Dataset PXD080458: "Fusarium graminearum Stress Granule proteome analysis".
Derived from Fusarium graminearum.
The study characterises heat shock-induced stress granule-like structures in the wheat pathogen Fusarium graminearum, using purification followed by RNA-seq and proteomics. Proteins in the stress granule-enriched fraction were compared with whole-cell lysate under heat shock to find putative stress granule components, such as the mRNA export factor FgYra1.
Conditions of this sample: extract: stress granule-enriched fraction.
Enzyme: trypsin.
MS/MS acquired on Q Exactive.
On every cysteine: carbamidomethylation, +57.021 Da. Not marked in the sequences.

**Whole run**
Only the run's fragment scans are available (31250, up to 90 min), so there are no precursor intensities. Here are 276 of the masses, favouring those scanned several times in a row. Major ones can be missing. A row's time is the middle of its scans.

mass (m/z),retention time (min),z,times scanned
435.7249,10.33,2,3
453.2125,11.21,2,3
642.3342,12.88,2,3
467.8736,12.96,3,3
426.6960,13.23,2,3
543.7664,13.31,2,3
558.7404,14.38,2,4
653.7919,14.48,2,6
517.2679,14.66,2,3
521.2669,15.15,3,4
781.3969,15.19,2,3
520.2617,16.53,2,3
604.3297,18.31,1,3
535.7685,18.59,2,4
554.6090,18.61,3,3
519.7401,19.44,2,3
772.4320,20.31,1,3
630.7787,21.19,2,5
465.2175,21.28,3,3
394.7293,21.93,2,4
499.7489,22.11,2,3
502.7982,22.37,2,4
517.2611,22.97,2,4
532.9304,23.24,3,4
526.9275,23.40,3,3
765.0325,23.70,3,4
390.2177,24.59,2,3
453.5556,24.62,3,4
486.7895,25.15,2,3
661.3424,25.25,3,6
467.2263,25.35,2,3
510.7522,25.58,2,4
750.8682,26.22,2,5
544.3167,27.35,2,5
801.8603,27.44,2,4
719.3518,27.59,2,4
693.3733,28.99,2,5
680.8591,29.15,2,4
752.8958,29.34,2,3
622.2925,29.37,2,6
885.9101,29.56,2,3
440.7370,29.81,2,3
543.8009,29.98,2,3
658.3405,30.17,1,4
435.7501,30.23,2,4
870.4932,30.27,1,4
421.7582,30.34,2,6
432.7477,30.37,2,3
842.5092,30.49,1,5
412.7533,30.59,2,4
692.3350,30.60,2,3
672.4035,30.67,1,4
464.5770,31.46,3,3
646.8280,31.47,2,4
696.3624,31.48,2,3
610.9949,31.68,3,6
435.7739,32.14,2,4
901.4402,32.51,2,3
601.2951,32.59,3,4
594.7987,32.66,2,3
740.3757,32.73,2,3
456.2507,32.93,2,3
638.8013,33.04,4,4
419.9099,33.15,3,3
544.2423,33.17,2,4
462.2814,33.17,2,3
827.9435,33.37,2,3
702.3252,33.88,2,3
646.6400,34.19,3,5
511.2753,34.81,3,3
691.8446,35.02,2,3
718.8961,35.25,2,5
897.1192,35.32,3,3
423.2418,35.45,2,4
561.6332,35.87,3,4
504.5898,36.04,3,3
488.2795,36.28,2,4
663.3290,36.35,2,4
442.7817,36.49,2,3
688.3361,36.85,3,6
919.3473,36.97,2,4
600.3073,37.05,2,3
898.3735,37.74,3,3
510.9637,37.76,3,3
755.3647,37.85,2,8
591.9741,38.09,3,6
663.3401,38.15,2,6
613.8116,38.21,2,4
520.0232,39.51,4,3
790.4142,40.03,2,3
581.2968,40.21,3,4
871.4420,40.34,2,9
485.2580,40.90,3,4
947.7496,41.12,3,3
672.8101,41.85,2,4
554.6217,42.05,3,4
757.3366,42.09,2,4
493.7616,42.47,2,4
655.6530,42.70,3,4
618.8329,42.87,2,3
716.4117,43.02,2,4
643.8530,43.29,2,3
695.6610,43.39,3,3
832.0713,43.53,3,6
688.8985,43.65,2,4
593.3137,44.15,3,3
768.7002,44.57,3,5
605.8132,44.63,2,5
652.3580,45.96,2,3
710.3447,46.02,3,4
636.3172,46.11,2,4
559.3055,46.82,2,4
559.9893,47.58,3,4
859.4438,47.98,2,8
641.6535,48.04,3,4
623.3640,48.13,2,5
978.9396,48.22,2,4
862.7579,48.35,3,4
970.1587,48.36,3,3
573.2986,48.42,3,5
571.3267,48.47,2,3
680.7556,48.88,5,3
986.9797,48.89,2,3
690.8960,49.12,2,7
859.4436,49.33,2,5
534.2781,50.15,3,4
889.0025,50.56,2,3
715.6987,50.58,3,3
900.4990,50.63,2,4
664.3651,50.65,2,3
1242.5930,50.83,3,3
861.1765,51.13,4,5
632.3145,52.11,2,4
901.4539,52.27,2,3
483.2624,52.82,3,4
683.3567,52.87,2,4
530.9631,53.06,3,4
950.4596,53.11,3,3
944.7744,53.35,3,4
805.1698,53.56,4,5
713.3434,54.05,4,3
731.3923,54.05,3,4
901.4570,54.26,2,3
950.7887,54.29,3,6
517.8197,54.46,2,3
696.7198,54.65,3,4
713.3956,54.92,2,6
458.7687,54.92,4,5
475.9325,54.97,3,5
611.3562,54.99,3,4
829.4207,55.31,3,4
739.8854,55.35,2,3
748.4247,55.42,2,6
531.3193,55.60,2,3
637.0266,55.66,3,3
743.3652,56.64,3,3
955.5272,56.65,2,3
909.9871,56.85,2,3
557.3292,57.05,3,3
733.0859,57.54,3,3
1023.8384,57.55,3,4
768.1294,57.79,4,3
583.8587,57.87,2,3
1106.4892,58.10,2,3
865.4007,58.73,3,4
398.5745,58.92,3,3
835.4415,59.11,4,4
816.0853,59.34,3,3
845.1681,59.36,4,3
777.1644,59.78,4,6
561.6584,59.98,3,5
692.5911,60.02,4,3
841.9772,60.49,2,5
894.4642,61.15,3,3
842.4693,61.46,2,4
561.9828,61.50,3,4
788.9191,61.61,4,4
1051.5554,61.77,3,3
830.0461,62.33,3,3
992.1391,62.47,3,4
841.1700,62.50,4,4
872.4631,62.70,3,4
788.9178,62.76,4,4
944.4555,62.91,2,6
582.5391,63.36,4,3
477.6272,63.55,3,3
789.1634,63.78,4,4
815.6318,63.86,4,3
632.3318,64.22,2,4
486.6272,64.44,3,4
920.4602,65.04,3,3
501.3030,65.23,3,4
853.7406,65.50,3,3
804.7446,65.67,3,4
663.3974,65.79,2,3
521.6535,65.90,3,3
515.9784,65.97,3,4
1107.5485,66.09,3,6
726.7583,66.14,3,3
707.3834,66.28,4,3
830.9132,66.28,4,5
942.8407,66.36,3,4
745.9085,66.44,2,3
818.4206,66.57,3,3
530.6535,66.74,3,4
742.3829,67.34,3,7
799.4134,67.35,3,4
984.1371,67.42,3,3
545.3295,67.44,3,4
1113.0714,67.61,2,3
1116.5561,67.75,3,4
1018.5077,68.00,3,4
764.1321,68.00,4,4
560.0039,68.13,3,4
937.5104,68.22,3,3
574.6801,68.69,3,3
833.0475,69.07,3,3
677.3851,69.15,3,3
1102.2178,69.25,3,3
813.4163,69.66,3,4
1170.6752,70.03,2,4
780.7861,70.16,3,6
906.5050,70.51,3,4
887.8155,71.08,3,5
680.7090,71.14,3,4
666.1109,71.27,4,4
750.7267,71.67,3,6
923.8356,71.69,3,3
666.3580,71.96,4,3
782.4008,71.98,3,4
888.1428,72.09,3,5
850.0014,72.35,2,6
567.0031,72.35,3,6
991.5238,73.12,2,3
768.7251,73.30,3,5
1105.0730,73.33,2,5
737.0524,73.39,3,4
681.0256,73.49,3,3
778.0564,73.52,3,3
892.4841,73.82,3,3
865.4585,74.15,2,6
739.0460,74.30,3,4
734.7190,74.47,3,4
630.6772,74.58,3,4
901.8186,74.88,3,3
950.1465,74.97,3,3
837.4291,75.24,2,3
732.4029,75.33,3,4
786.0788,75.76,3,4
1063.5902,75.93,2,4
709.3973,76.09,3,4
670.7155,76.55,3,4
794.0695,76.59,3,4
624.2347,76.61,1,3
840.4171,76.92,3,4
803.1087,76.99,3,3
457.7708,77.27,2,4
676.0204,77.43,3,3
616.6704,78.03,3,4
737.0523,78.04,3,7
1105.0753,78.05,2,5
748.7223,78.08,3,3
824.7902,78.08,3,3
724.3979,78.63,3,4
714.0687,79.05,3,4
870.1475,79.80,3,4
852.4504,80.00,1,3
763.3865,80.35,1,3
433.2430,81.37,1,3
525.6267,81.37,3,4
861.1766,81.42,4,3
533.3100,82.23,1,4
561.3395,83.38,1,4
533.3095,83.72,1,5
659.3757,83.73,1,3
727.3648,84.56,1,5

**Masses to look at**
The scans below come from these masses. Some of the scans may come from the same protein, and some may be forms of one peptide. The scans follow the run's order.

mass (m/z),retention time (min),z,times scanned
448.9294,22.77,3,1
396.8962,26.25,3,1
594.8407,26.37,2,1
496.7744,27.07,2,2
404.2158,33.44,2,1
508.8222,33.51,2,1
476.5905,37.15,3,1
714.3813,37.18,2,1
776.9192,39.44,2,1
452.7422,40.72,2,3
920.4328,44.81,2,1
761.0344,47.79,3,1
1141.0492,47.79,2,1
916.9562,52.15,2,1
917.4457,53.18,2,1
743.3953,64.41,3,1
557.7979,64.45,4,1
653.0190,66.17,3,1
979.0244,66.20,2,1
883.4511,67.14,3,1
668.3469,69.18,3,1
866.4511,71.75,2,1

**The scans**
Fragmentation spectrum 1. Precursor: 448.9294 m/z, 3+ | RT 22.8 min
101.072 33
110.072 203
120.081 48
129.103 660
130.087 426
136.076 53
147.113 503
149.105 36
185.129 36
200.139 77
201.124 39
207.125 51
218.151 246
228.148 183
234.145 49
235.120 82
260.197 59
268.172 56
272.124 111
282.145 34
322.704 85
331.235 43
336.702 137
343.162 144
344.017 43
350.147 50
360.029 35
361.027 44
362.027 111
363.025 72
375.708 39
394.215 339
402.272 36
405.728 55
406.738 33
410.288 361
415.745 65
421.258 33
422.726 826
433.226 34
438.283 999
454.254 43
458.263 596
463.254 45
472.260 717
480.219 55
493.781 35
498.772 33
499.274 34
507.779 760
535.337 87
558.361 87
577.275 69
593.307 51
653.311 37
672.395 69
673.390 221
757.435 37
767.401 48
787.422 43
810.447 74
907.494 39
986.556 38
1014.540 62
Fragment matches:
- Imm-H, 110.072
- y1-H2O, 129.103
- y1-NH3, 130.087
- y1, 147.113
- int(AI), 185.129
- y2-H2O, 200.139
- y2-NH3, 201.124
- int(PH-CO), 207.125
- y2, 218.151
- b2, 228.148
- int(PH), 235.120
- b5^2+, 268.172
- int(DGV), 272.124
- y3, 331.235
- b6^2+, 336.702
- int(DGVA), 343.162
- int(PHD), 350.147
- b7^2+, 394.215
- y4, 402.272
- y8^2+, 405.728
- a4, 410.288
- b4-NH3, 421.258
- b8^2+, 422.726
- b4, 438.283
- y9^2+, 454.254
- b9-H2O^2+, 463.254
- b9^2+, 472.260
- b10-H2O^2+, 498.772
- b10-H2O^2+ iso1, 499.274
- b10^2+, 507.779
- b5, 535.337
- y6, 558.361
- int(PHDGVA), 577.275
- b6, 672.395
- y7, 673.390
- b7, 787.422
- y8, 810.447
- y9, 907.494
Candidates:
1. RAPLPHDGVAIAK | 0.99

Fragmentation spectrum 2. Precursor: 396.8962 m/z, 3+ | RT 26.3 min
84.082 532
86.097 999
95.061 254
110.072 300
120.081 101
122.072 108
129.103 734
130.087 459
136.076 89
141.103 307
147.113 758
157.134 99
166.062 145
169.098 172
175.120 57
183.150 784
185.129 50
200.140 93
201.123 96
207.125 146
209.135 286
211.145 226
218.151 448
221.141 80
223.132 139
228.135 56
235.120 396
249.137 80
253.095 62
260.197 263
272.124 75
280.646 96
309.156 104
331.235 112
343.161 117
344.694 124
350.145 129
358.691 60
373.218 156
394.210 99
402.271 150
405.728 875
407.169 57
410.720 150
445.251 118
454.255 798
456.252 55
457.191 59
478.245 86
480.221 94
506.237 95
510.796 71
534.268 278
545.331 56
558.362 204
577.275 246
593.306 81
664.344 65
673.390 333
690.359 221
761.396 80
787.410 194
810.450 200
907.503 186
Against scan 1, the neutral mass is about 156.10 Da lighter. The peaks in common include scan 1's y3, y4, y6, y7, y8, y8^2+, y9 and y9^2+. Shifted by that mass, divided by the ion's charge: scan 1's b9^2+ to 394.210 (b8^2+ here).
Fragment matches:
- Imm-K-NH3, 84.082
- Imm-L/I, 86.097
- Imm-H, 110.072
- y1-H2O, 129.103
- y1-NH3, 130.087
- a2, 141.103
- y1, 147.113
- int(AI-CO), 157.134
- b2, 169.098
- int(PL-CO), 183.150
- int(AI), 185.129
- y2-H2O, 200.140
- y2-NH3, 201.123
- int(PH-CO), 207.125
- int(PL), 211.145
- y2, 218.151
- int(GVA), 228.135
- int(PH), 235.120
- int(HD), 253.095
- int(DGV), 272.124
- y3, 331.235
- int(DGVA), 343.161
- int(PHD), 350.145
- y11^3+, 373.218
- b8^2+, 394.210
- y4, 402.271
- y8^2+, 405.728
- int(PHDG), 407.169
- y9-H2O^2+, 445.251
- y9^2+, 454.255
- int(PHDGV), 506.237
- y10^2+, 510.796
- y6, 558.362
- int(PHDGVA), 577.275
- y7, 673.390
- b8, 787.410
- y8, 810.450
- y9, 907.503
Candidates:
1. APLPHDGVAIAK | 0.99

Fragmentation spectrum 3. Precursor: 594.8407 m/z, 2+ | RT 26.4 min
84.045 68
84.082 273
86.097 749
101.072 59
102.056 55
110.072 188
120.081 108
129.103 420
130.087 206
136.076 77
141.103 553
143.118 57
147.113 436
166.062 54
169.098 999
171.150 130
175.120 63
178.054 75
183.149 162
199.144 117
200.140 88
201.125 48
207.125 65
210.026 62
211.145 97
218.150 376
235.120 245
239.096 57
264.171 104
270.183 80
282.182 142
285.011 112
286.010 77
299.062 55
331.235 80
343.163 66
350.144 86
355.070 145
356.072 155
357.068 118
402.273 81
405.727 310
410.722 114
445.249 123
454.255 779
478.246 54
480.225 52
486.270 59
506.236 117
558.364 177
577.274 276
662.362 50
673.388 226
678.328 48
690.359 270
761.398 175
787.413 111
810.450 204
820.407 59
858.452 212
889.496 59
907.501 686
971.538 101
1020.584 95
The same neutral mass as scan 2, in a different charge state and at about the same time. The peaks in common include that scan's y3, y4, y6, y7, y8, y8^2+, y9 and y9^2+.
Fragment matches:
- Imm-K-NH3, 84.082
- Imm-L/I, 86.097
- Imm-H, 110.072
- y1-H2O, 129.103
- y1-NH3, 130.087
- a2, 141.103
- y1, 147.113
- b2, 169.098
- int(PL-CO), 183.149
- y2-H2O, 200.140
- y2-NH3, 201.125
- int(PH-CO), 207.125
- int(PL), 211.145
- y2, 218.150
- int(PH), 235.120
- b3-H2O, 264.171
- b3, 282.182
- y3, 331.235
- int(DGVA), 343.163
- int(PHD), 350.144
- y4, 402.273
- y8^2+, 405.727
- y9-H2O^2+, 445.249
- y9^2+, 454.255
- b10^2+, 486.270
- int(PHDGV), 506.236
- y6, 558.364
- int(PHDGVA), 577.274
- y7, 673.388
- b8, 787.413
- y8, 810.450
- b9, 858.452
- y9-H2O, 889.496
- y9, 907.501
- b10, 971.538
- y10, 1020.584
Candidates:
1. APLPHDGVAIAK | 0.99

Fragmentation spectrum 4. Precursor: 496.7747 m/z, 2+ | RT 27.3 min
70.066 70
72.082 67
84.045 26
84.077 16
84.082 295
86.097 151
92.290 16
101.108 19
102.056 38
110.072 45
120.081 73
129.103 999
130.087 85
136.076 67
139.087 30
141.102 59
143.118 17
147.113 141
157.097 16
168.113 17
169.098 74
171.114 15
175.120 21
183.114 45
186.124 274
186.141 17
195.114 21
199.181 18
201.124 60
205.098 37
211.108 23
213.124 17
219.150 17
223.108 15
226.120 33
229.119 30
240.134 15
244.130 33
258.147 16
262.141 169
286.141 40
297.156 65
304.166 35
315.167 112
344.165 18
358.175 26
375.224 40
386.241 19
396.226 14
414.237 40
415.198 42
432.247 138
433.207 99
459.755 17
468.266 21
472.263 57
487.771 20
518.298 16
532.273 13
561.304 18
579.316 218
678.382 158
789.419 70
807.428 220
Fragment matches:
- Imm-V, 72.082
- Imm-E-H2O, 84.045
- Imm-K-NH3, 84.082
- Imm-L/I, 86.097
- Imm-K, 101.108
- Imm-E, 102.056
- Imm-F, 120.081
- y1-H2O, 129.103
- y1-NH3, 130.087
- int(GL-CO), 143.118
- y1, 147.113
- b2-H2O, 168.113
- b2-NH3, 169.098
- int(GL), 171.114
- b2, 186.124
- int(EV-CO), 201.124
- int(FG), 205.098
- int(EV-H2O), 211.108
- int(EV), 229.119
- int(KE-H2O), 240.134
- y2-H2O, 244.130
- int(KE), 258.147
- y2, 262.141
- int(GLD), 286.141
- b3-H2O, 297.156
- int(VFG), 304.166
- b3, 315.167
- y3, 375.224
- a4, 386.241
- b4-H2O, 396.226
- b4, 414.237
- y4, 432.247
- int(EVFG), 433.207
- y8-NH3^2+, 459.755
- y8^2+, 468.266
- p-H2O^2+, 487.771
- b5, 561.304
- y5, 579.316
- y6, 678.382
- y7-H2O, 789.419
- y7, 807.428
Candidates:
1. GKEVFGLDK | 0.99

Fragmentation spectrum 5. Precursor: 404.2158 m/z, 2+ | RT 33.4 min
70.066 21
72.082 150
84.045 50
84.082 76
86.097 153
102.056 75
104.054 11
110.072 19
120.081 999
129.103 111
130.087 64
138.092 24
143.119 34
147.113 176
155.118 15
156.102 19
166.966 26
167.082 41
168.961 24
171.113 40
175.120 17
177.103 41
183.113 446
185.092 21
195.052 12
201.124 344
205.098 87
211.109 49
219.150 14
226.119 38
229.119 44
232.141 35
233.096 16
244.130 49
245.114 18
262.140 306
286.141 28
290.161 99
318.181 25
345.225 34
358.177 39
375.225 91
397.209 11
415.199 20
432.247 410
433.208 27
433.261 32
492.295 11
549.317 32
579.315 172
Against scan 4, this peptide measures about 185.12 Da lighter. The peaks in common include scan 4's y1, y2, y3, y4 and y5. Moved by the same mass: that scan's b4 to 229.119 (b2 here).
Fragment matches:
- Imm-V, 72.082
- Imm-E-H2O, 84.045
- Imm-K-NH3, 84.082
- Imm-L/I, 86.097
- a1, 102.056
- Imm-F, 120.081
- y1-H2O, 129.103
- y1-NH3, 130.087
- int(GL-CO), 143.119
- y1, 147.113
- int(GL), 171.113
- int(FG-CO), 177.103
- a2, 201.124
- int(FG), 205.098
- b2-H2O, 211.109
- b2, 229.119
- y2-H2O, 244.130
- y2-NH3, 245.114
- y2, 262.140
- int(GLD), 286.141
- y5^2+, 290.161
- int(FGL), 318.181
- b3-H2O, 358.177
- y3, 375.225
- b4-H2O, 415.199
- y4, 432.247
- b4, 433.208
- y5, 579.315
Candidates:
1. EVFGLDK | 0.99

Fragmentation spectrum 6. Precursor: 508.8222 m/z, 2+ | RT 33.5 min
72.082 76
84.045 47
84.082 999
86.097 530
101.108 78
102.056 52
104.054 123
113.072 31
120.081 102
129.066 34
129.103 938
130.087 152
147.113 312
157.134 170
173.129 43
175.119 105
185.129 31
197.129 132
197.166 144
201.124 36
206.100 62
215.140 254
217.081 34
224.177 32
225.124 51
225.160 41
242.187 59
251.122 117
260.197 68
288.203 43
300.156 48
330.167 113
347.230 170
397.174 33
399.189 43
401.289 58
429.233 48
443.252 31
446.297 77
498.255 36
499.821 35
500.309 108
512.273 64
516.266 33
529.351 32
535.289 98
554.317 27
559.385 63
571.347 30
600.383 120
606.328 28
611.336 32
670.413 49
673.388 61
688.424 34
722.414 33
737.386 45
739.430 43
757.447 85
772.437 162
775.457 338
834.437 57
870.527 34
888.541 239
Fragment matches:
- Imm-V, 72.082
- Imm-E-H2O, 84.045
- Imm-K-NH3, 84.082
- Imm-L/I, 86.097
- a1, 101.108
- Imm-E, 102.056
- y1-H2O, 129.103
- y1-NH3, 130.087
- y1, 147.113
- y4-NH3^2+, 215.140
- b2-H2O, 224.177
- b2-NH3, 225.160
- b2, 242.187
- y2, 260.197
- int(LSE), 330.167
- y3, 347.230
- int(SELV), 429.233
- int(LSEL), 443.252
- y4, 446.297
- p-H2O^2+, 499.821
- p-NH3^2+, 500.309
- b5-NH3, 554.317
- y5, 559.385
- b5, 571.347
- b6, 670.413
- y6, 688.424
- b7-H2O, 739.430
- b7, 757.447
- y7, 775.457
- b8, 870.527
- y8, 888.541
Candidates:
1. KLSELVSIK | 0.99
Likely co-fragmented peptide: AIDLAPQYK (2+), giving b2 185.129, b3 300.156, y4 535.289, y5 606.328, y7 834.437

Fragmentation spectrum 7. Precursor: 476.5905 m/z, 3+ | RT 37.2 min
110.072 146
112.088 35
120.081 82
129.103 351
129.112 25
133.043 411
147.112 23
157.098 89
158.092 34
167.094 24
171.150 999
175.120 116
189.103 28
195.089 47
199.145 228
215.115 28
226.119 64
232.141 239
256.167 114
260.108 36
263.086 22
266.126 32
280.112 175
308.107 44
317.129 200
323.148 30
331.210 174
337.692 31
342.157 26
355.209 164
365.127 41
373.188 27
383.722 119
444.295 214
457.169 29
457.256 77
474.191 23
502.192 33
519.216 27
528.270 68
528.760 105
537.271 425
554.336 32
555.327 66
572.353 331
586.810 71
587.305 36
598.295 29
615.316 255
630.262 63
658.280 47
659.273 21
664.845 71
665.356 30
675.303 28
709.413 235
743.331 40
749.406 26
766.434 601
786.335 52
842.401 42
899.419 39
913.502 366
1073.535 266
Fragment matches:
- Imm-H, 110.072
- Imm-R-NH3, 112.088
- Imm-F, 120.081
- int(VG-CO), 129.103
- Imm-C(cam), 133.043
- int(VG), 157.098
- y1-NH3, 158.092
- int(GH-CO), 167.094
- a2, 171.150
- y1, 175.120
- int(GH), 195.089
- b2, 199.145
- y2-NH3, 215.115
- y2, 232.141
- b3, 256.167
- int(VC), 260.108
- int(HQ), 266.126
- int(CF-CO), 280.112
- int(CF), 308.107
- int(GVC), 317.129
- int(GHQ), 323.148
- y3, 331.210
- int(FGH), 342.157
- y6^2+, 355.209
- int(CFG), 365.127
- y7^2+, 383.722
- y4, 444.295
- y8^2+, 457.256
- int(CFGH), 502.192
- y9-NH3^2+, 528.760
- y9^2+, 537.271
- y5-NH3, 555.327
- y5, 572.353
- y10^2+, 586.810
- y11^2+, 615.316
- y12^2+, 664.845
- y6, 709.413
- y7-NH3, 749.406
- y7, 766.434
- y8, 913.502
- y9, 1073.535
Candidates:
1. VVGVCFGHQIVGR | 0.99

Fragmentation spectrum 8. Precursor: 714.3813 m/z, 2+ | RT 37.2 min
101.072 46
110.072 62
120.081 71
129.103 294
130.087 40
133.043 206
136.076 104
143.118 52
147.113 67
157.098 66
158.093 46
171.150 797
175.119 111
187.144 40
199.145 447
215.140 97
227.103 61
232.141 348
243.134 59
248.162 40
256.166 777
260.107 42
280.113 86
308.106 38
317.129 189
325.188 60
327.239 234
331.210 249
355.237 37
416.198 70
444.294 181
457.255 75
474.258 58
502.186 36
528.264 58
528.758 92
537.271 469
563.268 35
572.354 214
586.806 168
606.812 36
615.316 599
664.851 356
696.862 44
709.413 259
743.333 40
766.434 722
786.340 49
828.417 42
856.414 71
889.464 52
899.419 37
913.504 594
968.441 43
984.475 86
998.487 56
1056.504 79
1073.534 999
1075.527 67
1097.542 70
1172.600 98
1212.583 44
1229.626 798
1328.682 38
The same neutral mass as scan 7, at another charge and at about the same time. Shared peaks include that scan's y7, y8, y8^2+, y9, y9^2+, y10^2+, y11^2+ and y12^2+.
Fragment matches:
- Imm-Q, 101.072
- Imm-H, 110.072
- Imm-F, 120.081
- int(VG-CO), 129.103
- Imm-C(cam), 133.043
- int(VG), 157.098
- y1-NH3, 158.093
- a2, 171.150
- y1, 175.119
- b2, 199.145
- y2, 232.141
- b3, 256.166
- int(VC), 260.107
- int(CF-CO), 280.113
- int(CF), 308.106
- int(GVC), 317.129
- a4, 327.239
- y3, 331.210
- b4, 355.237
- int(VGVC), 416.198
- y4, 444.294
- y8^2+, 457.255
- int(CFGH), 502.186
- y9-NH3^2+, 528.758
- y9^2+, 537.271
- y5, 572.354
- y10^2+, 586.806
- y11^2+, 615.316
- y12^2+, 664.851
- y6, 709.413
- y7, 766.434
- a8, 828.417
- b8, 856.414
- y8, 913.504
- b9, 984.475
- y9-NH3, 1056.504
- y9, 1073.534
- y10, 1172.600
- y11, 1229.626
- y12, 1328.682
Candidates:
1. VVGVCFGHQIVGR | 0.99

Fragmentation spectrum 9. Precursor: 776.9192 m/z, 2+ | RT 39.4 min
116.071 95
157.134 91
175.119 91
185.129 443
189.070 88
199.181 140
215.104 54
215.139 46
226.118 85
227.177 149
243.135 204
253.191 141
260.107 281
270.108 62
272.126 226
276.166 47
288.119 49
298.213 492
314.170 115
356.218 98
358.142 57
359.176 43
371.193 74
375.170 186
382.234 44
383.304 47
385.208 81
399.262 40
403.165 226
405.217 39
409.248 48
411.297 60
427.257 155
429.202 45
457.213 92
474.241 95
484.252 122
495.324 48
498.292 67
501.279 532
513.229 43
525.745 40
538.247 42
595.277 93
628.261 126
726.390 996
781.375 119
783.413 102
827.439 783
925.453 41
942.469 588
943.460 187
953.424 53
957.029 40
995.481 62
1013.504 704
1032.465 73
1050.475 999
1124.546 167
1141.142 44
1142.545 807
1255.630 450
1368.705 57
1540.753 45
Fragment matches:
- a2, 157.134
- y1, 175.119
- b2, 185.129
- int(IL-CO), 199.181
- int(LE-CO), 215.139
- int(PQ), 226.118
- int(IL), 227.177
- int(LE), 243.135
- int(ADT-H2O), 270.108
- y2, 276.166
- int(ADT), 288.119
- b3, 298.213
- int(LEA), 314.170
- int(ILE), 356.218
- a4, 383.304
- y7-H2O^2+, 405.217
- b4, 411.297
- int(AILE), 427.257
- int(LEAD), 429.202
- y4-NH3, 484.252
- y4, 501.279
- y8, 942.469
- y9, 1013.504
- y10, 1142.545
- y11, 1255.630
- y12, 1368.705
Candidates:
1. LAILEADTPQPQTR | 0.99

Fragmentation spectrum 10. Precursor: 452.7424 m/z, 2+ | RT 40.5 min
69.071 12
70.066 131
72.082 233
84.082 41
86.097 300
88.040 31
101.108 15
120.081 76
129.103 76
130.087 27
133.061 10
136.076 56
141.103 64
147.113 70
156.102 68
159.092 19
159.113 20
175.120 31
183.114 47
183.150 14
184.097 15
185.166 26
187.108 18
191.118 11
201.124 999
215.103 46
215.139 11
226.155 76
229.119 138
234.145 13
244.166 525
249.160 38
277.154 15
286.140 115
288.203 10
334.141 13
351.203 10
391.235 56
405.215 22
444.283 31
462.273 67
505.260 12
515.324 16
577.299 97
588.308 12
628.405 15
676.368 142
Fragment matches:
- Imm-P, 70.066
- Imm-V, 72.082
- Imm-K-NH3, 84.082
- Imm-L/I, 86.097
- a1, 88.040
- Imm-K, 101.108
- Imm-F, 120.081
- y1-H2O, 129.103
- y1-NH3, 130.087
- y1, 147.113
- int(VD-CO), 187.108
- a2, 201.124
- int(VD), 215.103
- y2-H2O, 226.155
- b2, 229.119
- y2, 244.166
- int(VDA), 286.140
- int(DAF), 334.141
- y3, 391.235
- y4, 462.273
- y5, 577.299
- y6, 676.368
Candidates:
1. DIVDAFPK | 0.99

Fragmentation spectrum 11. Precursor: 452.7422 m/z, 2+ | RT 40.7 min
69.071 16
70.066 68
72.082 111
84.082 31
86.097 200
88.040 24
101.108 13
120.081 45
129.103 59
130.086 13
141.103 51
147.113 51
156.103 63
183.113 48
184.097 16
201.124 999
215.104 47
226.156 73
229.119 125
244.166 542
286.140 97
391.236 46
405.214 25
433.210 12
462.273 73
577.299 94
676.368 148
Same precursor as scan 10 and at about the same time. Shared peaks include scan 10's b2, y1, y2, y3, y4, y5 and y6.
Fragment matches:
- Imm-P, 70.066
- Imm-V, 72.082
- Imm-K-NH3, 84.082
- Imm-L/I, 86.097
- a1, 88.040
- Imm-K, 101.108
- Imm-F, 120.081
- y1-H2O, 129.103
- y1-NH3, 130.086
- y1, 147.113
- a2, 201.124
- int(VD), 215.104
- y2-H2O, 226.156
- b2, 229.119
- y2, 244.166
- int(VDA), 286.140
- y3, 391.236
- int(VDAF), 433.210
- y4, 462.273
- y5, 577.299
- y6, 676.368
Candidates:
1. DIVDAFPK | 0.99

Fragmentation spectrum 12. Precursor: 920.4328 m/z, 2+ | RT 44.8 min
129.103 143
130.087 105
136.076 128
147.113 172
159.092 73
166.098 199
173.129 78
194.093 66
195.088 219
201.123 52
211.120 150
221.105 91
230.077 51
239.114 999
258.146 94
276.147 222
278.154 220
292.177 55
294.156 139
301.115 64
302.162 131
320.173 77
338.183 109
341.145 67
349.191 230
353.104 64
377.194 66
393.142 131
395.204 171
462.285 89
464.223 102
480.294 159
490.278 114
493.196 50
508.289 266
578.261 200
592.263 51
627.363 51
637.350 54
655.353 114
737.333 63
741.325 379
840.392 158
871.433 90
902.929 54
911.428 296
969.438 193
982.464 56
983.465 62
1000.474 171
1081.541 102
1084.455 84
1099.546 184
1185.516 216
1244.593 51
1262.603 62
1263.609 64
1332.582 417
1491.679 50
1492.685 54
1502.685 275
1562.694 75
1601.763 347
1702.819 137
Fragment matches:
- y1-H2O, 129.103
- y1-NH3, 130.087
- Imm-Y, 136.076
- y1, 147.113
- int(TV-CO), 173.129
- int(TV), 201.123
- a2, 211.120
- b2-H2O, 221.105
- int(ND), 230.077
- b2, 239.114
- int(TVG), 258.146
- y2, 278.154
- int(NDA), 301.115
- b3-H2O, 320.173
- b3, 338.183
- y3, 349.191
- b4-H2O, 377.194
- int(YND), 393.142
- b4, 395.204
- y4, 464.223
- a5, 480.294
- b5-H2O, 490.278
- int(FTDE), 493.196
- b5, 508.289
- y5, 578.261
- a6, 627.363
- b6-H2O, 637.350
- b6, 655.353
- b13-H2O^2+, 737.333
- y6, 741.325
- y7, 840.392
- b8, 871.433
- p-H2O^2+, 911.428
- y8, 969.438
- b9-H2O, 982.464
- b9-H2O iso1, 983.465
- b9, 1000.474
- b10-H2O, 1081.541
- y9, 1084.455
- b10, 1099.546
- y10, 1185.516
- b11-H2O, 1244.593
- b11, 1262.603
- b11 iso1, 1263.609
- y11, 1332.582
- b13, 1491.679
- b13 iso1, 1492.685
- y13, 1502.685
- y14, 1601.763
Candidates:
1. HTVGIFTDEVYNDAMK | 0.99

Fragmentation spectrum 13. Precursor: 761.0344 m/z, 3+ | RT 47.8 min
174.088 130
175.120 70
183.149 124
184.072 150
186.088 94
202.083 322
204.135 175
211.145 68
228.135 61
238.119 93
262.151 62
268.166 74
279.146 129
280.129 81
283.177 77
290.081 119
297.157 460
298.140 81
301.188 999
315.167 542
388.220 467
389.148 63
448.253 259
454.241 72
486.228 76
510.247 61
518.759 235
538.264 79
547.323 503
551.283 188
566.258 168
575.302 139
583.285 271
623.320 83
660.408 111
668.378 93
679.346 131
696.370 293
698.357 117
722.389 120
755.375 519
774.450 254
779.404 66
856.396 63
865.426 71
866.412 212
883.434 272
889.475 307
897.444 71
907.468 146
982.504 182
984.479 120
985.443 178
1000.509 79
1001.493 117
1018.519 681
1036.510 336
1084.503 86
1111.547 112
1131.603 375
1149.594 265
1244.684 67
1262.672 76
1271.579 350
Fragment matches:
- a2, 174.088
- int(IP-CO), 183.149
- b2-H2O, 184.072
- int(QG), 186.088
- b2, 202.083
- y2, 204.135
- int(IP), 211.145
- int(NI), 228.135
- int(PLG), 268.166
- y3-H2O, 283.177
- int(CE), 290.081
- b3-H2O, 297.157
- b3-NH3, 298.140
- y3, 301.188
- b3, 315.167
- y4, 388.220
- int(CEV), 389.148
- y5, 551.283
- int(PLGSNN), 583.285
- y6, 698.357
- y7, 755.375
- y8-H2O, 865.426
- y8-NH3, 866.412
- y8, 883.434
- b9, 897.444
- y9, 982.504
- y10, 1111.547
- y11, 1271.579
Candidates:
1. NSIPLGSNNICEVQGFYSPGK | 0.99

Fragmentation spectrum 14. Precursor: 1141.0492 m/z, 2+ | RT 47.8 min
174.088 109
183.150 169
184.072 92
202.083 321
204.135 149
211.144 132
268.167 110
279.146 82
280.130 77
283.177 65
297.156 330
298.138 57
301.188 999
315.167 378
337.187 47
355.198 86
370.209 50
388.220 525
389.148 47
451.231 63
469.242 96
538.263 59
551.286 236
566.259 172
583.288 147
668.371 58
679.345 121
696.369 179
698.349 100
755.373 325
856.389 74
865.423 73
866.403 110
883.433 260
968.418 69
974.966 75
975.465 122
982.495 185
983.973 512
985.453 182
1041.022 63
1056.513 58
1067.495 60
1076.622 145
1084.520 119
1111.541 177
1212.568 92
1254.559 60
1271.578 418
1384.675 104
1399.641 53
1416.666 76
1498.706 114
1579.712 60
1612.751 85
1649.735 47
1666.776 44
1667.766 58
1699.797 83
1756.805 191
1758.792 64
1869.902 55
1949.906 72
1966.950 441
Same neutral mass as scan 13, at another charge and at about the same time. Shared peaks include that scan's y4, y5, y6, y7, y8, y9, y10 and y11.
Fragment matches:
- a2, 174.088
- int(IP-CO), 183.150
- b2-H2O, 184.072
- b2, 202.083
- y2, 204.135
- int(IP), 211.144
- int(PLG), 268.167
- y3-H2O, 283.177
- b3-H2O, 297.156
- b3-NH3, 298.138
- y3, 301.188
- b3, 315.167
- int(PLGS), 355.198
- y4-H2O, 370.209
- y4, 388.220
- int(CEV), 389.148
- int(PLGSN), 469.242
- y5, 551.286
- int(PLGSNN), 583.288
- y6, 698.349
- y7, 755.373
- y8-H2O, 865.423
- y8-NH3, 866.403
- y8, 883.433
- y18-H2O^2+, 974.966
- y18-NH3^2+, 975.465
- y9, 982.495
- y18^2+, 983.973
- y10, 1111.541
- y11-NH3, 1254.559
- y11, 1271.578
- y12, 1384.675
- y13, 1498.706
- y14, 1612.751
- y15, 1699.797
- y16, 1756.805
- y17, 1869.902
- y18-NH3, 1949.906
- y18, 1966.950
Candidates:
1. NSIPLGSNNICEVQGFYSPGK | 0.99

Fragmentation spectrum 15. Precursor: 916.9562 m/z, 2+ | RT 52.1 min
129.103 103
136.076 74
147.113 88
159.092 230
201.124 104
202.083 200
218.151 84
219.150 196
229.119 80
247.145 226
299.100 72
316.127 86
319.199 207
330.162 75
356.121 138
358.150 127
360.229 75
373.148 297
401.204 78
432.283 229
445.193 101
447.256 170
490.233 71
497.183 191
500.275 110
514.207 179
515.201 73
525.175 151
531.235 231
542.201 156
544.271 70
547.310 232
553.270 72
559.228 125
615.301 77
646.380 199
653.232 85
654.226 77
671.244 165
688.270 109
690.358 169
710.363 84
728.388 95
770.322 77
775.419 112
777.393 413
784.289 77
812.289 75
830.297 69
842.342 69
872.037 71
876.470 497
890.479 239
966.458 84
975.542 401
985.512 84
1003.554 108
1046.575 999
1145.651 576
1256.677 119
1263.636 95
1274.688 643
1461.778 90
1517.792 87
Fragment matches:
- y1-H2O, 129.103
- y1, 147.113
- Imm-W, 159.092
- y2-NH3, 201.124
- b2, 202.083
- y2, 218.151
- int(EV), 229.119
- b3-NH3, 299.100
- b3, 316.127
- y3, 319.199
- b4-NH3, 356.121
- int(NGW), 358.150
- b4, 373.148
- int(AVTE), 401.204
- y4, 432.283
- int(TEVD), 445.193
- a5, 531.235
- b5-NH3, 542.201
- y5, 547.310
- b5, 559.228
- y6, 646.380
- b6-NH3, 671.244
- b6, 688.270
- y7, 775.419
- y8, 876.470
- y9, 975.542
- y10, 1046.575
- y11, 1145.651
- y12-H2O, 1256.677
- y12, 1274.688
- y14, 1517.792
Candidates:
1. SNNGWEVAVTEVDLTAK | 0.99

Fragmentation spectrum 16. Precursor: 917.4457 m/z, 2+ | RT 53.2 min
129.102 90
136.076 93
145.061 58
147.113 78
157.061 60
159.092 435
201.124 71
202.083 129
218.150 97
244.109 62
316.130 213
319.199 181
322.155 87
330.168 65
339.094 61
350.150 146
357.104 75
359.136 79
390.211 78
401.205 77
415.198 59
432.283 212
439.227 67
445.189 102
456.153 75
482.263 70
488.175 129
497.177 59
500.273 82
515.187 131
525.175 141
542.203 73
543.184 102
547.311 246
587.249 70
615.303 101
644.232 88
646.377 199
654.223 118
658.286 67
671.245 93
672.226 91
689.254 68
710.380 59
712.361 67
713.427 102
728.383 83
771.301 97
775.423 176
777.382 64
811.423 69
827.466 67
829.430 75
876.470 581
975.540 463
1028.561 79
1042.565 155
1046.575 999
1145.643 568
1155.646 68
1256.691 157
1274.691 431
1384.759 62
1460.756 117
Relative to scan 15, the neutral mass is about 0.98 Da heavier. The peaks in common include that scan's y5, y6, y7, y8, y9, y10, y11 and y12. Moved by the same mass: that scan's b6 to 689.254.
Fragment matches:
- y1-H2O, 129.102
- y1, 147.113
- Imm-W, 159.092
- y2-NH3, 201.124
- b2, 202.083
- y2, 218.150
- int(GW), 244.109
- int(WE), 316.130
- y3, 319.199
- int(VTE), 330.168
- b4-NH3, 357.104
- int(N[Deamidated]GW), 359.136
- int(AVTE), 401.205
- int(WEV), 415.198
- y4, 432.283
- int(N[Deamidated]GWE), 488.175
- b5-H2O, 542.203
- b5-NH3, 543.184
- y5, 547.311
- y6, 646.377
- b6-H2O, 671.245
- b6-NH3, 672.226
- b6, 689.254
- b7-NH3, 771.301
- y7, 775.423
- y8, 876.470
- y9, 975.540
- y10-H2O, 1028.561
- y10, 1046.575
- y11, 1145.643
- y12, 1274.691
- y13, 1460.756
Candidates:
1. SNN[Deamidated]GWEVAVTEVDLTAK | 0.55

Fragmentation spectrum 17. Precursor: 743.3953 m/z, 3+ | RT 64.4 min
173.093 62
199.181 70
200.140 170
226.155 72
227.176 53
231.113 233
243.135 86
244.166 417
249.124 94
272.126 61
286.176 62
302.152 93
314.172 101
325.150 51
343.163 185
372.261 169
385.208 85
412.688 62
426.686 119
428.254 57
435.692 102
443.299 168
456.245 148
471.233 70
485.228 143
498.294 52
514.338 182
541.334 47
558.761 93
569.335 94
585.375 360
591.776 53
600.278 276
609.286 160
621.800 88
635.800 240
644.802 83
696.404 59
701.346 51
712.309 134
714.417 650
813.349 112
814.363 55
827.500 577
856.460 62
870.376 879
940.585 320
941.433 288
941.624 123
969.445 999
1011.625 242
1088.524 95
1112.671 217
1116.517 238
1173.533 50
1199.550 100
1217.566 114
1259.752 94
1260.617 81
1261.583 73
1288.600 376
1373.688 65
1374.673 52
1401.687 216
Fragment matches:
- int(TA), 173.093
- int(LL-CO), 199.181
- int(AK), 200.140
- y2-H2O, 226.155
- int(LL), 227.176
- int(FT-H2O), 231.113
- int(LE), 243.135
- y2, 244.166
- int(FT), 249.124
- int(EAA), 272.126
- int(TAL), 286.176
- int(LEA), 314.172
- int(EAAA), 343.163
- y3, 372.261
- int(LEAA), 385.208
- b8-H2O^2+, 426.686
- b8^2+, 435.692
- y4, 443.299
- b9^2+, 485.228
- y5, 514.338
- b10^2+, 558.761
- y6, 585.375
- b11-H2O^2+, 600.278
- b11^2+, 609.286
- b12-H2O^2+, 635.800
- b12^2+, 644.802
- y7-H2O, 696.404
- b13^2+, 701.346
- b6, 712.309
- y7, 714.417
- b7, 813.349
- y8, 827.500
- b8, 870.376
- y9, 940.585
- b9, 969.445
- y10, 1011.625
- a10, 1088.524
- y11, 1112.671
- b10, 1116.517
- b11-H2O, 1199.550
- b11, 1217.566
- y12, 1259.752
- b12, 1288.600
- a13, 1373.688
- b13, 1401.687
Candidates:
1. DRYGGYTGVFTALLEAAAKPK | 0.99

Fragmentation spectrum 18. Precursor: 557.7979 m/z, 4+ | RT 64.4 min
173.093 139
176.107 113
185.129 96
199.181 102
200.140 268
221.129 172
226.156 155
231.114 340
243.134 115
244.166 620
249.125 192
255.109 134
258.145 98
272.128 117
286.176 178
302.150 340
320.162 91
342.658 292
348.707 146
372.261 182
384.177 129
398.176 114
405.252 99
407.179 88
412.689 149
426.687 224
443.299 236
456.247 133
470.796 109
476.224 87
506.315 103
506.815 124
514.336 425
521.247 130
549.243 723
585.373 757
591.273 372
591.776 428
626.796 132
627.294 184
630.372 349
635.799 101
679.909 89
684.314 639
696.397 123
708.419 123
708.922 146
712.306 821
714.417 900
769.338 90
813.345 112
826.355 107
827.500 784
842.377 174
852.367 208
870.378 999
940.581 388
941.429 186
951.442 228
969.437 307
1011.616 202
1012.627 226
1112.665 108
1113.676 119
The same neutral mass as scan 17, in a different charge state and at about the same time. Recurring here: that scan's y4, y5, y6, y7, y8, y9, y10 and y11.
Fragment matches:
- int(TA), 173.093
- int(AL), 185.129
- int(AK), 200.140
- int(FT-CO), 221.129
- y2-H2O, 226.156
- int(FT-H2O), 231.114
- int(LE), 243.134
- y2, 244.166
- int(FT), 249.125
- b2-NH3, 255.109
- int(TGV), 258.145
- int(TAL), 286.176
- int(FTA-H2O), 302.150
- int(FTA), 320.162
- y7-H2O^2+, 348.707
- y3, 372.261
- b7-H2O^2+, 398.176
- y8-H2O^2+, 405.252
- b7^2+, 407.179
- b8-H2O^2+, 426.687
- y4, 443.299
- y9^2+, 470.796
- b9-H2O^2+, 476.224
- y10^2+, 506.315
- y10^2+ iso1, 506.815
- y5, 514.336
- a5, 521.247
- b5, 549.243
- y6, 585.373
- y12^2+, 630.372
- b12-H2O^2+, 635.799
- y13^2+, 679.909
- a6, 684.314
- y14^2+, 708.419
- y14^2+ iso1, 708.922
- b6, 712.306
- y7, 714.417
- y8, 827.500
- a8, 842.377
- b8-H2O, 852.367
- b8, 870.378
- y9, 940.581
- b9-H2O, 951.442
- b9, 969.437
- y10, 1011.616
- y10 iso1, 1012.627
- y11, 1112.665
- y11 iso1, 1113.676
Candidates:
1. DRYGGYTGVFTALLEAAAKPK | 0.99

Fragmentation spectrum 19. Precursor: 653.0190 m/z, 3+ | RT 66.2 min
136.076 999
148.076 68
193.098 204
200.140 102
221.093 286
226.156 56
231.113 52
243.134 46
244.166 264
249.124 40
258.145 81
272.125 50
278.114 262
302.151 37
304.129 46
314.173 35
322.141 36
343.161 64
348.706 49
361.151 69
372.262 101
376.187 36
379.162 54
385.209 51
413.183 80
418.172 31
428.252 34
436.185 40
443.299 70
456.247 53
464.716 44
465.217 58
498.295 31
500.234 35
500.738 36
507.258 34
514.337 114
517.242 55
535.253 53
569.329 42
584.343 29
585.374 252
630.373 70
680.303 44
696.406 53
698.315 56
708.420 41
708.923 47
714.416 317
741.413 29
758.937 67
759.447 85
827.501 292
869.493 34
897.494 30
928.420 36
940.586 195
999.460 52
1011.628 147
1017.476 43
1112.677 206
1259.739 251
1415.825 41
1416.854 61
Against scan 18, the neutral mass is about 271.13 Da lighter. Shared peaks include that scan's y6, y7, y8, y9, y10, y11, y12^2+ and y14^2+. Moved by the same mass: scan 18's b5 to 278.114 (b3 here), b9 to 698.315 (b7 here).
Fragment matches:
- Imm-Y, 136.076
- a2, 193.098
- int(AK), 200.140
- b2, 221.093
- y2-H2O, 226.156
- int(FT-H2O), 231.113
- int(LE), 243.134
- y2, 244.166
- int(FT), 249.124
- int(TGV), 258.145
- int(EAA), 272.125
- b3, 278.114
- int(GYT-H2O), 304.129
- int(LEA), 314.173
- int(GYT), 322.141
- int(EAAA), 343.161
- y7-H2O^2+, 348.706
- y3, 372.262
- int(GGYT), 379.162
- int(LEAA), 385.209
- y4, 443.299
- y5, 514.337
- y6, 585.374
- y12^2+, 630.373
- b7-H2O, 680.303
- y7-H2O, 696.406
- b7, 698.315
- y14^2+, 708.420
- y14^2+ iso1, 708.923
- y7, 714.416
- y15^2+, 758.937
- y8, 827.501
- y18^2+, 897.494
- b9-H2O, 928.420
- y9, 940.586
- b10-H2O, 999.460
- y10, 1011.628
- b10, 1017.476
- y11, 1112.677
- y12, 1259.739
- y14, 1415.825
Candidates:
1. YGGYTGVFTALLEAAAKPK | 0.99

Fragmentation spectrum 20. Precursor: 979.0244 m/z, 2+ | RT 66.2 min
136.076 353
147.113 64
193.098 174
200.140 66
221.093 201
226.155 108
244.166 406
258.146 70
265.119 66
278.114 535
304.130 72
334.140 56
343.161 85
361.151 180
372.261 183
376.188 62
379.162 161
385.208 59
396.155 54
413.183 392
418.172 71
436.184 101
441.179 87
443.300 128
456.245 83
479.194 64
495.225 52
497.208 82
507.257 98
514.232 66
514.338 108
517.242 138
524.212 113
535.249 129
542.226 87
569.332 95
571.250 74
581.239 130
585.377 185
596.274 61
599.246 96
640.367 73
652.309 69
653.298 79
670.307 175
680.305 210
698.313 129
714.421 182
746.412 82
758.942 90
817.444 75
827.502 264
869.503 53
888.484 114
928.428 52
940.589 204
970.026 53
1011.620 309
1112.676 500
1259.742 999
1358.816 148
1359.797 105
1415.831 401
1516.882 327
Same neutral mass as scan 19, in a different charge state and at about the same time. Shared peaks include scan 19's y7, y8, y9, y10, y11, y12, y14 and y15^2+.
Fragment matches:
- Imm-Y, 136.076
- y1, 147.113
- a2, 193.098
- int(AK), 200.140
- b2, 221.093
- y2-H2O, 226.155
- y2, 244.166
- int(TGV), 258.146
- int(YT), 265.119
- b3, 278.114
- int(EAAA), 343.161
- y3, 372.261
- int(GGYT), 379.162
- int(LEAA), 385.208
- a4, 413.183
- b4, 441.179
- y4, 443.300
- a5, 514.232
- y5, 514.338
- b5-H2O, 524.212
- b5, 542.226
- a6, 571.250
- b6-H2O, 581.239
- y6, 585.377
- b6, 599.246
- b7-H2O, 680.305
- b7, 698.313
- y7, 714.421
- y15^2+, 758.942
- y8, 827.502
- y18-H2O^2+, 888.484
- b9-H2O, 928.428
- y9, 940.589
- p-H2O^2+, 970.026
- y10, 1011.620
- y11, 1112.676
- y12, 1259.742
- y13, 1358.816
- y14, 1415.831
- y15, 1516.882
Candidates:
1. YGGYTGVFTALLEAAAKPK | 0.99

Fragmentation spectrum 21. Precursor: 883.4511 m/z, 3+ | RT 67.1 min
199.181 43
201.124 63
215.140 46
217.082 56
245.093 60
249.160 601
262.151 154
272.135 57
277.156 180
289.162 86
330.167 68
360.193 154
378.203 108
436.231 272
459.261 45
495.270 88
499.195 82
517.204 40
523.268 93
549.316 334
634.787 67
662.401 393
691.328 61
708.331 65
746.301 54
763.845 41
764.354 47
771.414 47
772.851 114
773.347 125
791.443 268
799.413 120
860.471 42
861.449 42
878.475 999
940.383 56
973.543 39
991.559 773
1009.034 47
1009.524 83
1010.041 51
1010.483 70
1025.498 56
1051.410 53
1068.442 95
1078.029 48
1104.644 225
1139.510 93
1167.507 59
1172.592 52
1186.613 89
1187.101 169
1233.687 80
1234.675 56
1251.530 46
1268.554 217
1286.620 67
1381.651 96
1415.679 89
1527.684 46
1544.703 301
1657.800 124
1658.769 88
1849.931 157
Fragment matches:
- int(TV), 201.124
- int(IT), 215.140
- int(SE), 217.082
- a2, 249.160
- y2-NH3, 272.135
- b2, 277.156
- y2, 289.162
- int(ISE), 330.167
- b3-H2O, 360.193
- b3, 378.203
- y3, 436.231
- b4-H2O, 459.261
- y4, 549.316
- y5, 662.401
- b12^2+, 708.331
- int(PEFNEE), 746.301
- b13-H2O^2+, 763.845
- a7, 771.414
- b13^2+, 772.851
- b13^2+ iso1, 773.347
- y6, 791.443
- b7, 799.413
- y7-H2O, 860.471
- y7-NH3, 861.449
- y7, 878.475
- y8-H2O, 973.543
- y8, 991.559
- b9, 1025.498
- y18-NH3^2+, 1078.029
- y9, 1104.644
- y20^2+, 1186.613
- y10, 1233.687
- b11, 1286.620
- b13-NH3, 1527.684
- b13, 1544.703
- b14, 1657.800
- y15, 1849.931
Candidates:
1. YITVQGHPEFNEEIISEILFNR | 0.99

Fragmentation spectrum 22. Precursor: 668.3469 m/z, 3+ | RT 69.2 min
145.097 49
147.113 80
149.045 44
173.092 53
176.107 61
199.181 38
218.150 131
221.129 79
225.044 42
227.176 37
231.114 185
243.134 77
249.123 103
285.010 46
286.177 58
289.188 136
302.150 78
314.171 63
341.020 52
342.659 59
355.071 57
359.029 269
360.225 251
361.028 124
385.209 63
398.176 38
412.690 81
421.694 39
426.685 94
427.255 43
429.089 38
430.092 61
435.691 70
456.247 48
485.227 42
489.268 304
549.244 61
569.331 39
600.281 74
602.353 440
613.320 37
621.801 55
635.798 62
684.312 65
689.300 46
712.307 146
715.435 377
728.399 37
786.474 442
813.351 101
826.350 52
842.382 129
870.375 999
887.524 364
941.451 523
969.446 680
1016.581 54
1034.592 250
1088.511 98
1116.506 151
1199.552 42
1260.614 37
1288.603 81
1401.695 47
Against scan 18, this peptide measures about 225.14 Da lighter. The peaks in common include that scan's b5, b6, b8 and b9. Shifted by that mass: scan 18's y3 to 147.113 (y1 here), y4 to 218.150 (y2 here), y5 to 289.188 (y3 here), y6 to 360.225 (y4 here), y7 to 489.268 (y5 here).
Fragment matches:
- y3^2+, 145.097
- y1, 147.113
- int(TA), 173.092
- int(LL-CO), 199.181
- y2, 218.150
- int(FT-CO), 221.129
- int(LL), 227.176
- int(FT-H2O), 231.114
- int(LE), 243.134
- int(FT), 249.123
- int(TAL), 286.177
- y3, 289.188
- int(LEA), 314.171
- y4, 360.225
- int(LEAA), 385.209
- b7-H2O^2+, 398.176
- b8-H2O^2+, 426.685
- int(ALLE), 427.255
- b8^2+, 435.691
- b9^2+, 485.227
- y5, 489.268
- b5, 549.244
- b11-H2O^2+, 600.281
- y6, 602.353
- b12-H2O^2+, 635.798
- a6, 684.312
- b6, 712.307
- y7, 715.435
- y8, 786.474
- b7, 813.351
- a8, 842.382
- b8, 870.375
- y9, 887.524
- a9, 941.451
- b9, 969.446
- y10-H2O, 1016.581
- y10, 1034.592
- b10, 1116.506
- b11-H2O, 1199.552
- b12, 1288.603
- b13, 1401.695
Candidates:
1. DRYGGYTGVFTALLEAAAK | 0.99

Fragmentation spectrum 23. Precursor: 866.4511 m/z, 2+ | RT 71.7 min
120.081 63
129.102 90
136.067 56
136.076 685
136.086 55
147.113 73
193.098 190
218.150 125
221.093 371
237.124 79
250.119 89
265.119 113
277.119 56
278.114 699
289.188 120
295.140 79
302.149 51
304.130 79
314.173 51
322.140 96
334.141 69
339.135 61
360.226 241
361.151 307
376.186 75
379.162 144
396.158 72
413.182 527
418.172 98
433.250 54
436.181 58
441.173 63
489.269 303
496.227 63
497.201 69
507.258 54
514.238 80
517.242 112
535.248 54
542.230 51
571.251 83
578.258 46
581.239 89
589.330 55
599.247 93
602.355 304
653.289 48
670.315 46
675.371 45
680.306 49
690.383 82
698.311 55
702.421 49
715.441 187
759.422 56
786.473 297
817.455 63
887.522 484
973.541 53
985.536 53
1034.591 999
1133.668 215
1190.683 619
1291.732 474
Relative to scan 20, the neutral mass is about 225.15 Da lighter. The peaks in common include that scan's b2, b3, b4, b5, b6, b7 and y1. Moved by the same mass: that scan's y4 to 218.150 (y2 here), y5 to 289.188 (y3 here), y6 to 360.226 (y4 here), y7 to 489.269 (y5 here), y8 to 602.355 (y6 here).
Fragment matches:
- Imm-F, 120.081
- y1-H2O, 129.102
- Imm-Y, 136.076
- y1, 147.113
- a2, 193.098
- y2, 218.150
- b2, 221.093
- int(YT-CO), 237.124
- a3, 250.119
- int(YT), 265.119
- b3, 278.114
- y3, 289.188
- int(GYT-H2O), 304.130
- int(LEA), 314.173
- int(GYT), 322.140
- y4, 360.226
- int(GGYT), 379.162
- a4, 413.182
- b4, 441.173
- y5, 489.269
- b5, 542.230
- a6, 571.251
- b6-H2O, 581.239
- b6, 599.247
- y6, 602.355
- b7-H2O, 680.306
- b7, 698.311
- y7, 715.441
- y8, 786.473
- y9, 887.522
- y10, 1034.591
- y11, 1133.668
- y12, 1190.683
- y13, 1291.732
Candidates:
1. YGGYTGVFTALLEAAAK | 0.99

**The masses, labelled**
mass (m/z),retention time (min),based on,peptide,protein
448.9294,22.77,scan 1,RAPLPHDGVAIAK,Glutamine amidotransferase domain-containing protein (A0A2H3HSQ6)
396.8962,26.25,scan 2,APLPHDGVAIAK,Glutamine amidotransferase domain-containing protein (A0A2H3HSQ6)
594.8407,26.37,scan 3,APLPHDGVAIAK,Glutamine amidotransferase domain-containing protein (A0A2H3HSQ6)
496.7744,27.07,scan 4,GKEVFGLDK,Glutamine amidotransferase domain-containing protein (A0A2H3HSQ6)
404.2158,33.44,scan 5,EVFGLDK,Glutamine amidotransferase domain-containing protein (A0A2H3HSQ6)
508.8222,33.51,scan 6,KLSELVSIK,Glutamine amidotransferase domain-containing protein (A0A2H3HSQ6)
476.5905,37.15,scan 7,VVGVCFGHQIVGR,Glutamine amidotransferase domain-containing protein (A0A2H3HSQ6)
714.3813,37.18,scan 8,VVGVCFGHQIVGR,Glutamine amidotransferase domain-containing protein (A0A2H3HSQ6)
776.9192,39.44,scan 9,LAILEADTPQPQTR,Glutamine amidotransferase domain-containing protein (A0A2H3HSQ6)
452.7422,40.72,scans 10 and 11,DIVDAFPK,Glutamine amidotransferase domain-containing protein (A0A2H3HSQ6)
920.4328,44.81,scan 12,HTVGIFTDEVYNDAMK,Glutamine amidotransferase domain-containing protein (A0A2H3HSQ6)
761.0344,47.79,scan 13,NSIPLGSNNICEVQGFYSPGK,Glutamine amidotransferase domain-containing protein (A0A2H3HSQ6)
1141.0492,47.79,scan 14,NSIPLGSNNICEVQGFYSPGK,Glutamine amidotransferase domain-containing protein (A0A2H3HSQ6)
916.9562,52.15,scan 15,SNNGWEVAVTEVDLTAK,Glutamine amidotransferase domain-containing protein (A0A2H3HSQ6)
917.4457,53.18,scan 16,SNN[Deamidated]GWEVAVTEVDLTAK (uncertain),"Glutamine amidotransferase domain-containing protein (A0A2H3HSQ6), if the peptide is right"
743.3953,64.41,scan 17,DRYGGYTGVFTALLEAAAKPK,Glutamine amidotransferase domain-containing protein (A0A2H3HSQ6)
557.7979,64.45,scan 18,DRYGGYTGVFTALLEAAAKPK,Glutamine amidotransferase domain-containing protein (A0A2H3HSQ6)
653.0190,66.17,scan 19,YGGYTGVFTALLEAAAKPK,Glutamine amidotransferase domain-containing protein (A0A2H3HSQ6)
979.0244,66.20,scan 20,YGGYTGVFTALLEAAAKPK,Glutamine amidotransferase domain-containing protein (A0A2H3HSQ6)
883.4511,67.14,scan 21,YITVQGHPEFNEEIISEILFNR,Glutamine amidotransferase domain-containing protein (A0A2H3HSQ6)
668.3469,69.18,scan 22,DRYGGYTGVFTALLEAAAK,Glutamine amidotransferase domain-containing protein (A0A2H3HSQ6)
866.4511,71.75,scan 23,YGGYTGVFTALLEAAAK,Glutamine amidotransferase domain-containing protein (A0A2H3HSQ6)

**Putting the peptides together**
- Scans 1, 2, 3, 4, 5, 6, 7, 8, 9, 10, 11, 12, 13, 14, 15, 17, 18, 19, 20, 21, 22 and 23: 16 peptides of Glutamine amidotransferase domain-containing protein (FUG_LOCUS89264, A0A2H3HSQ6, Gibberella zeae). These scans cover residues 6-49, 103-115, 124-149 and 158-237 of its 246 residues. Scan 16 may belong here too.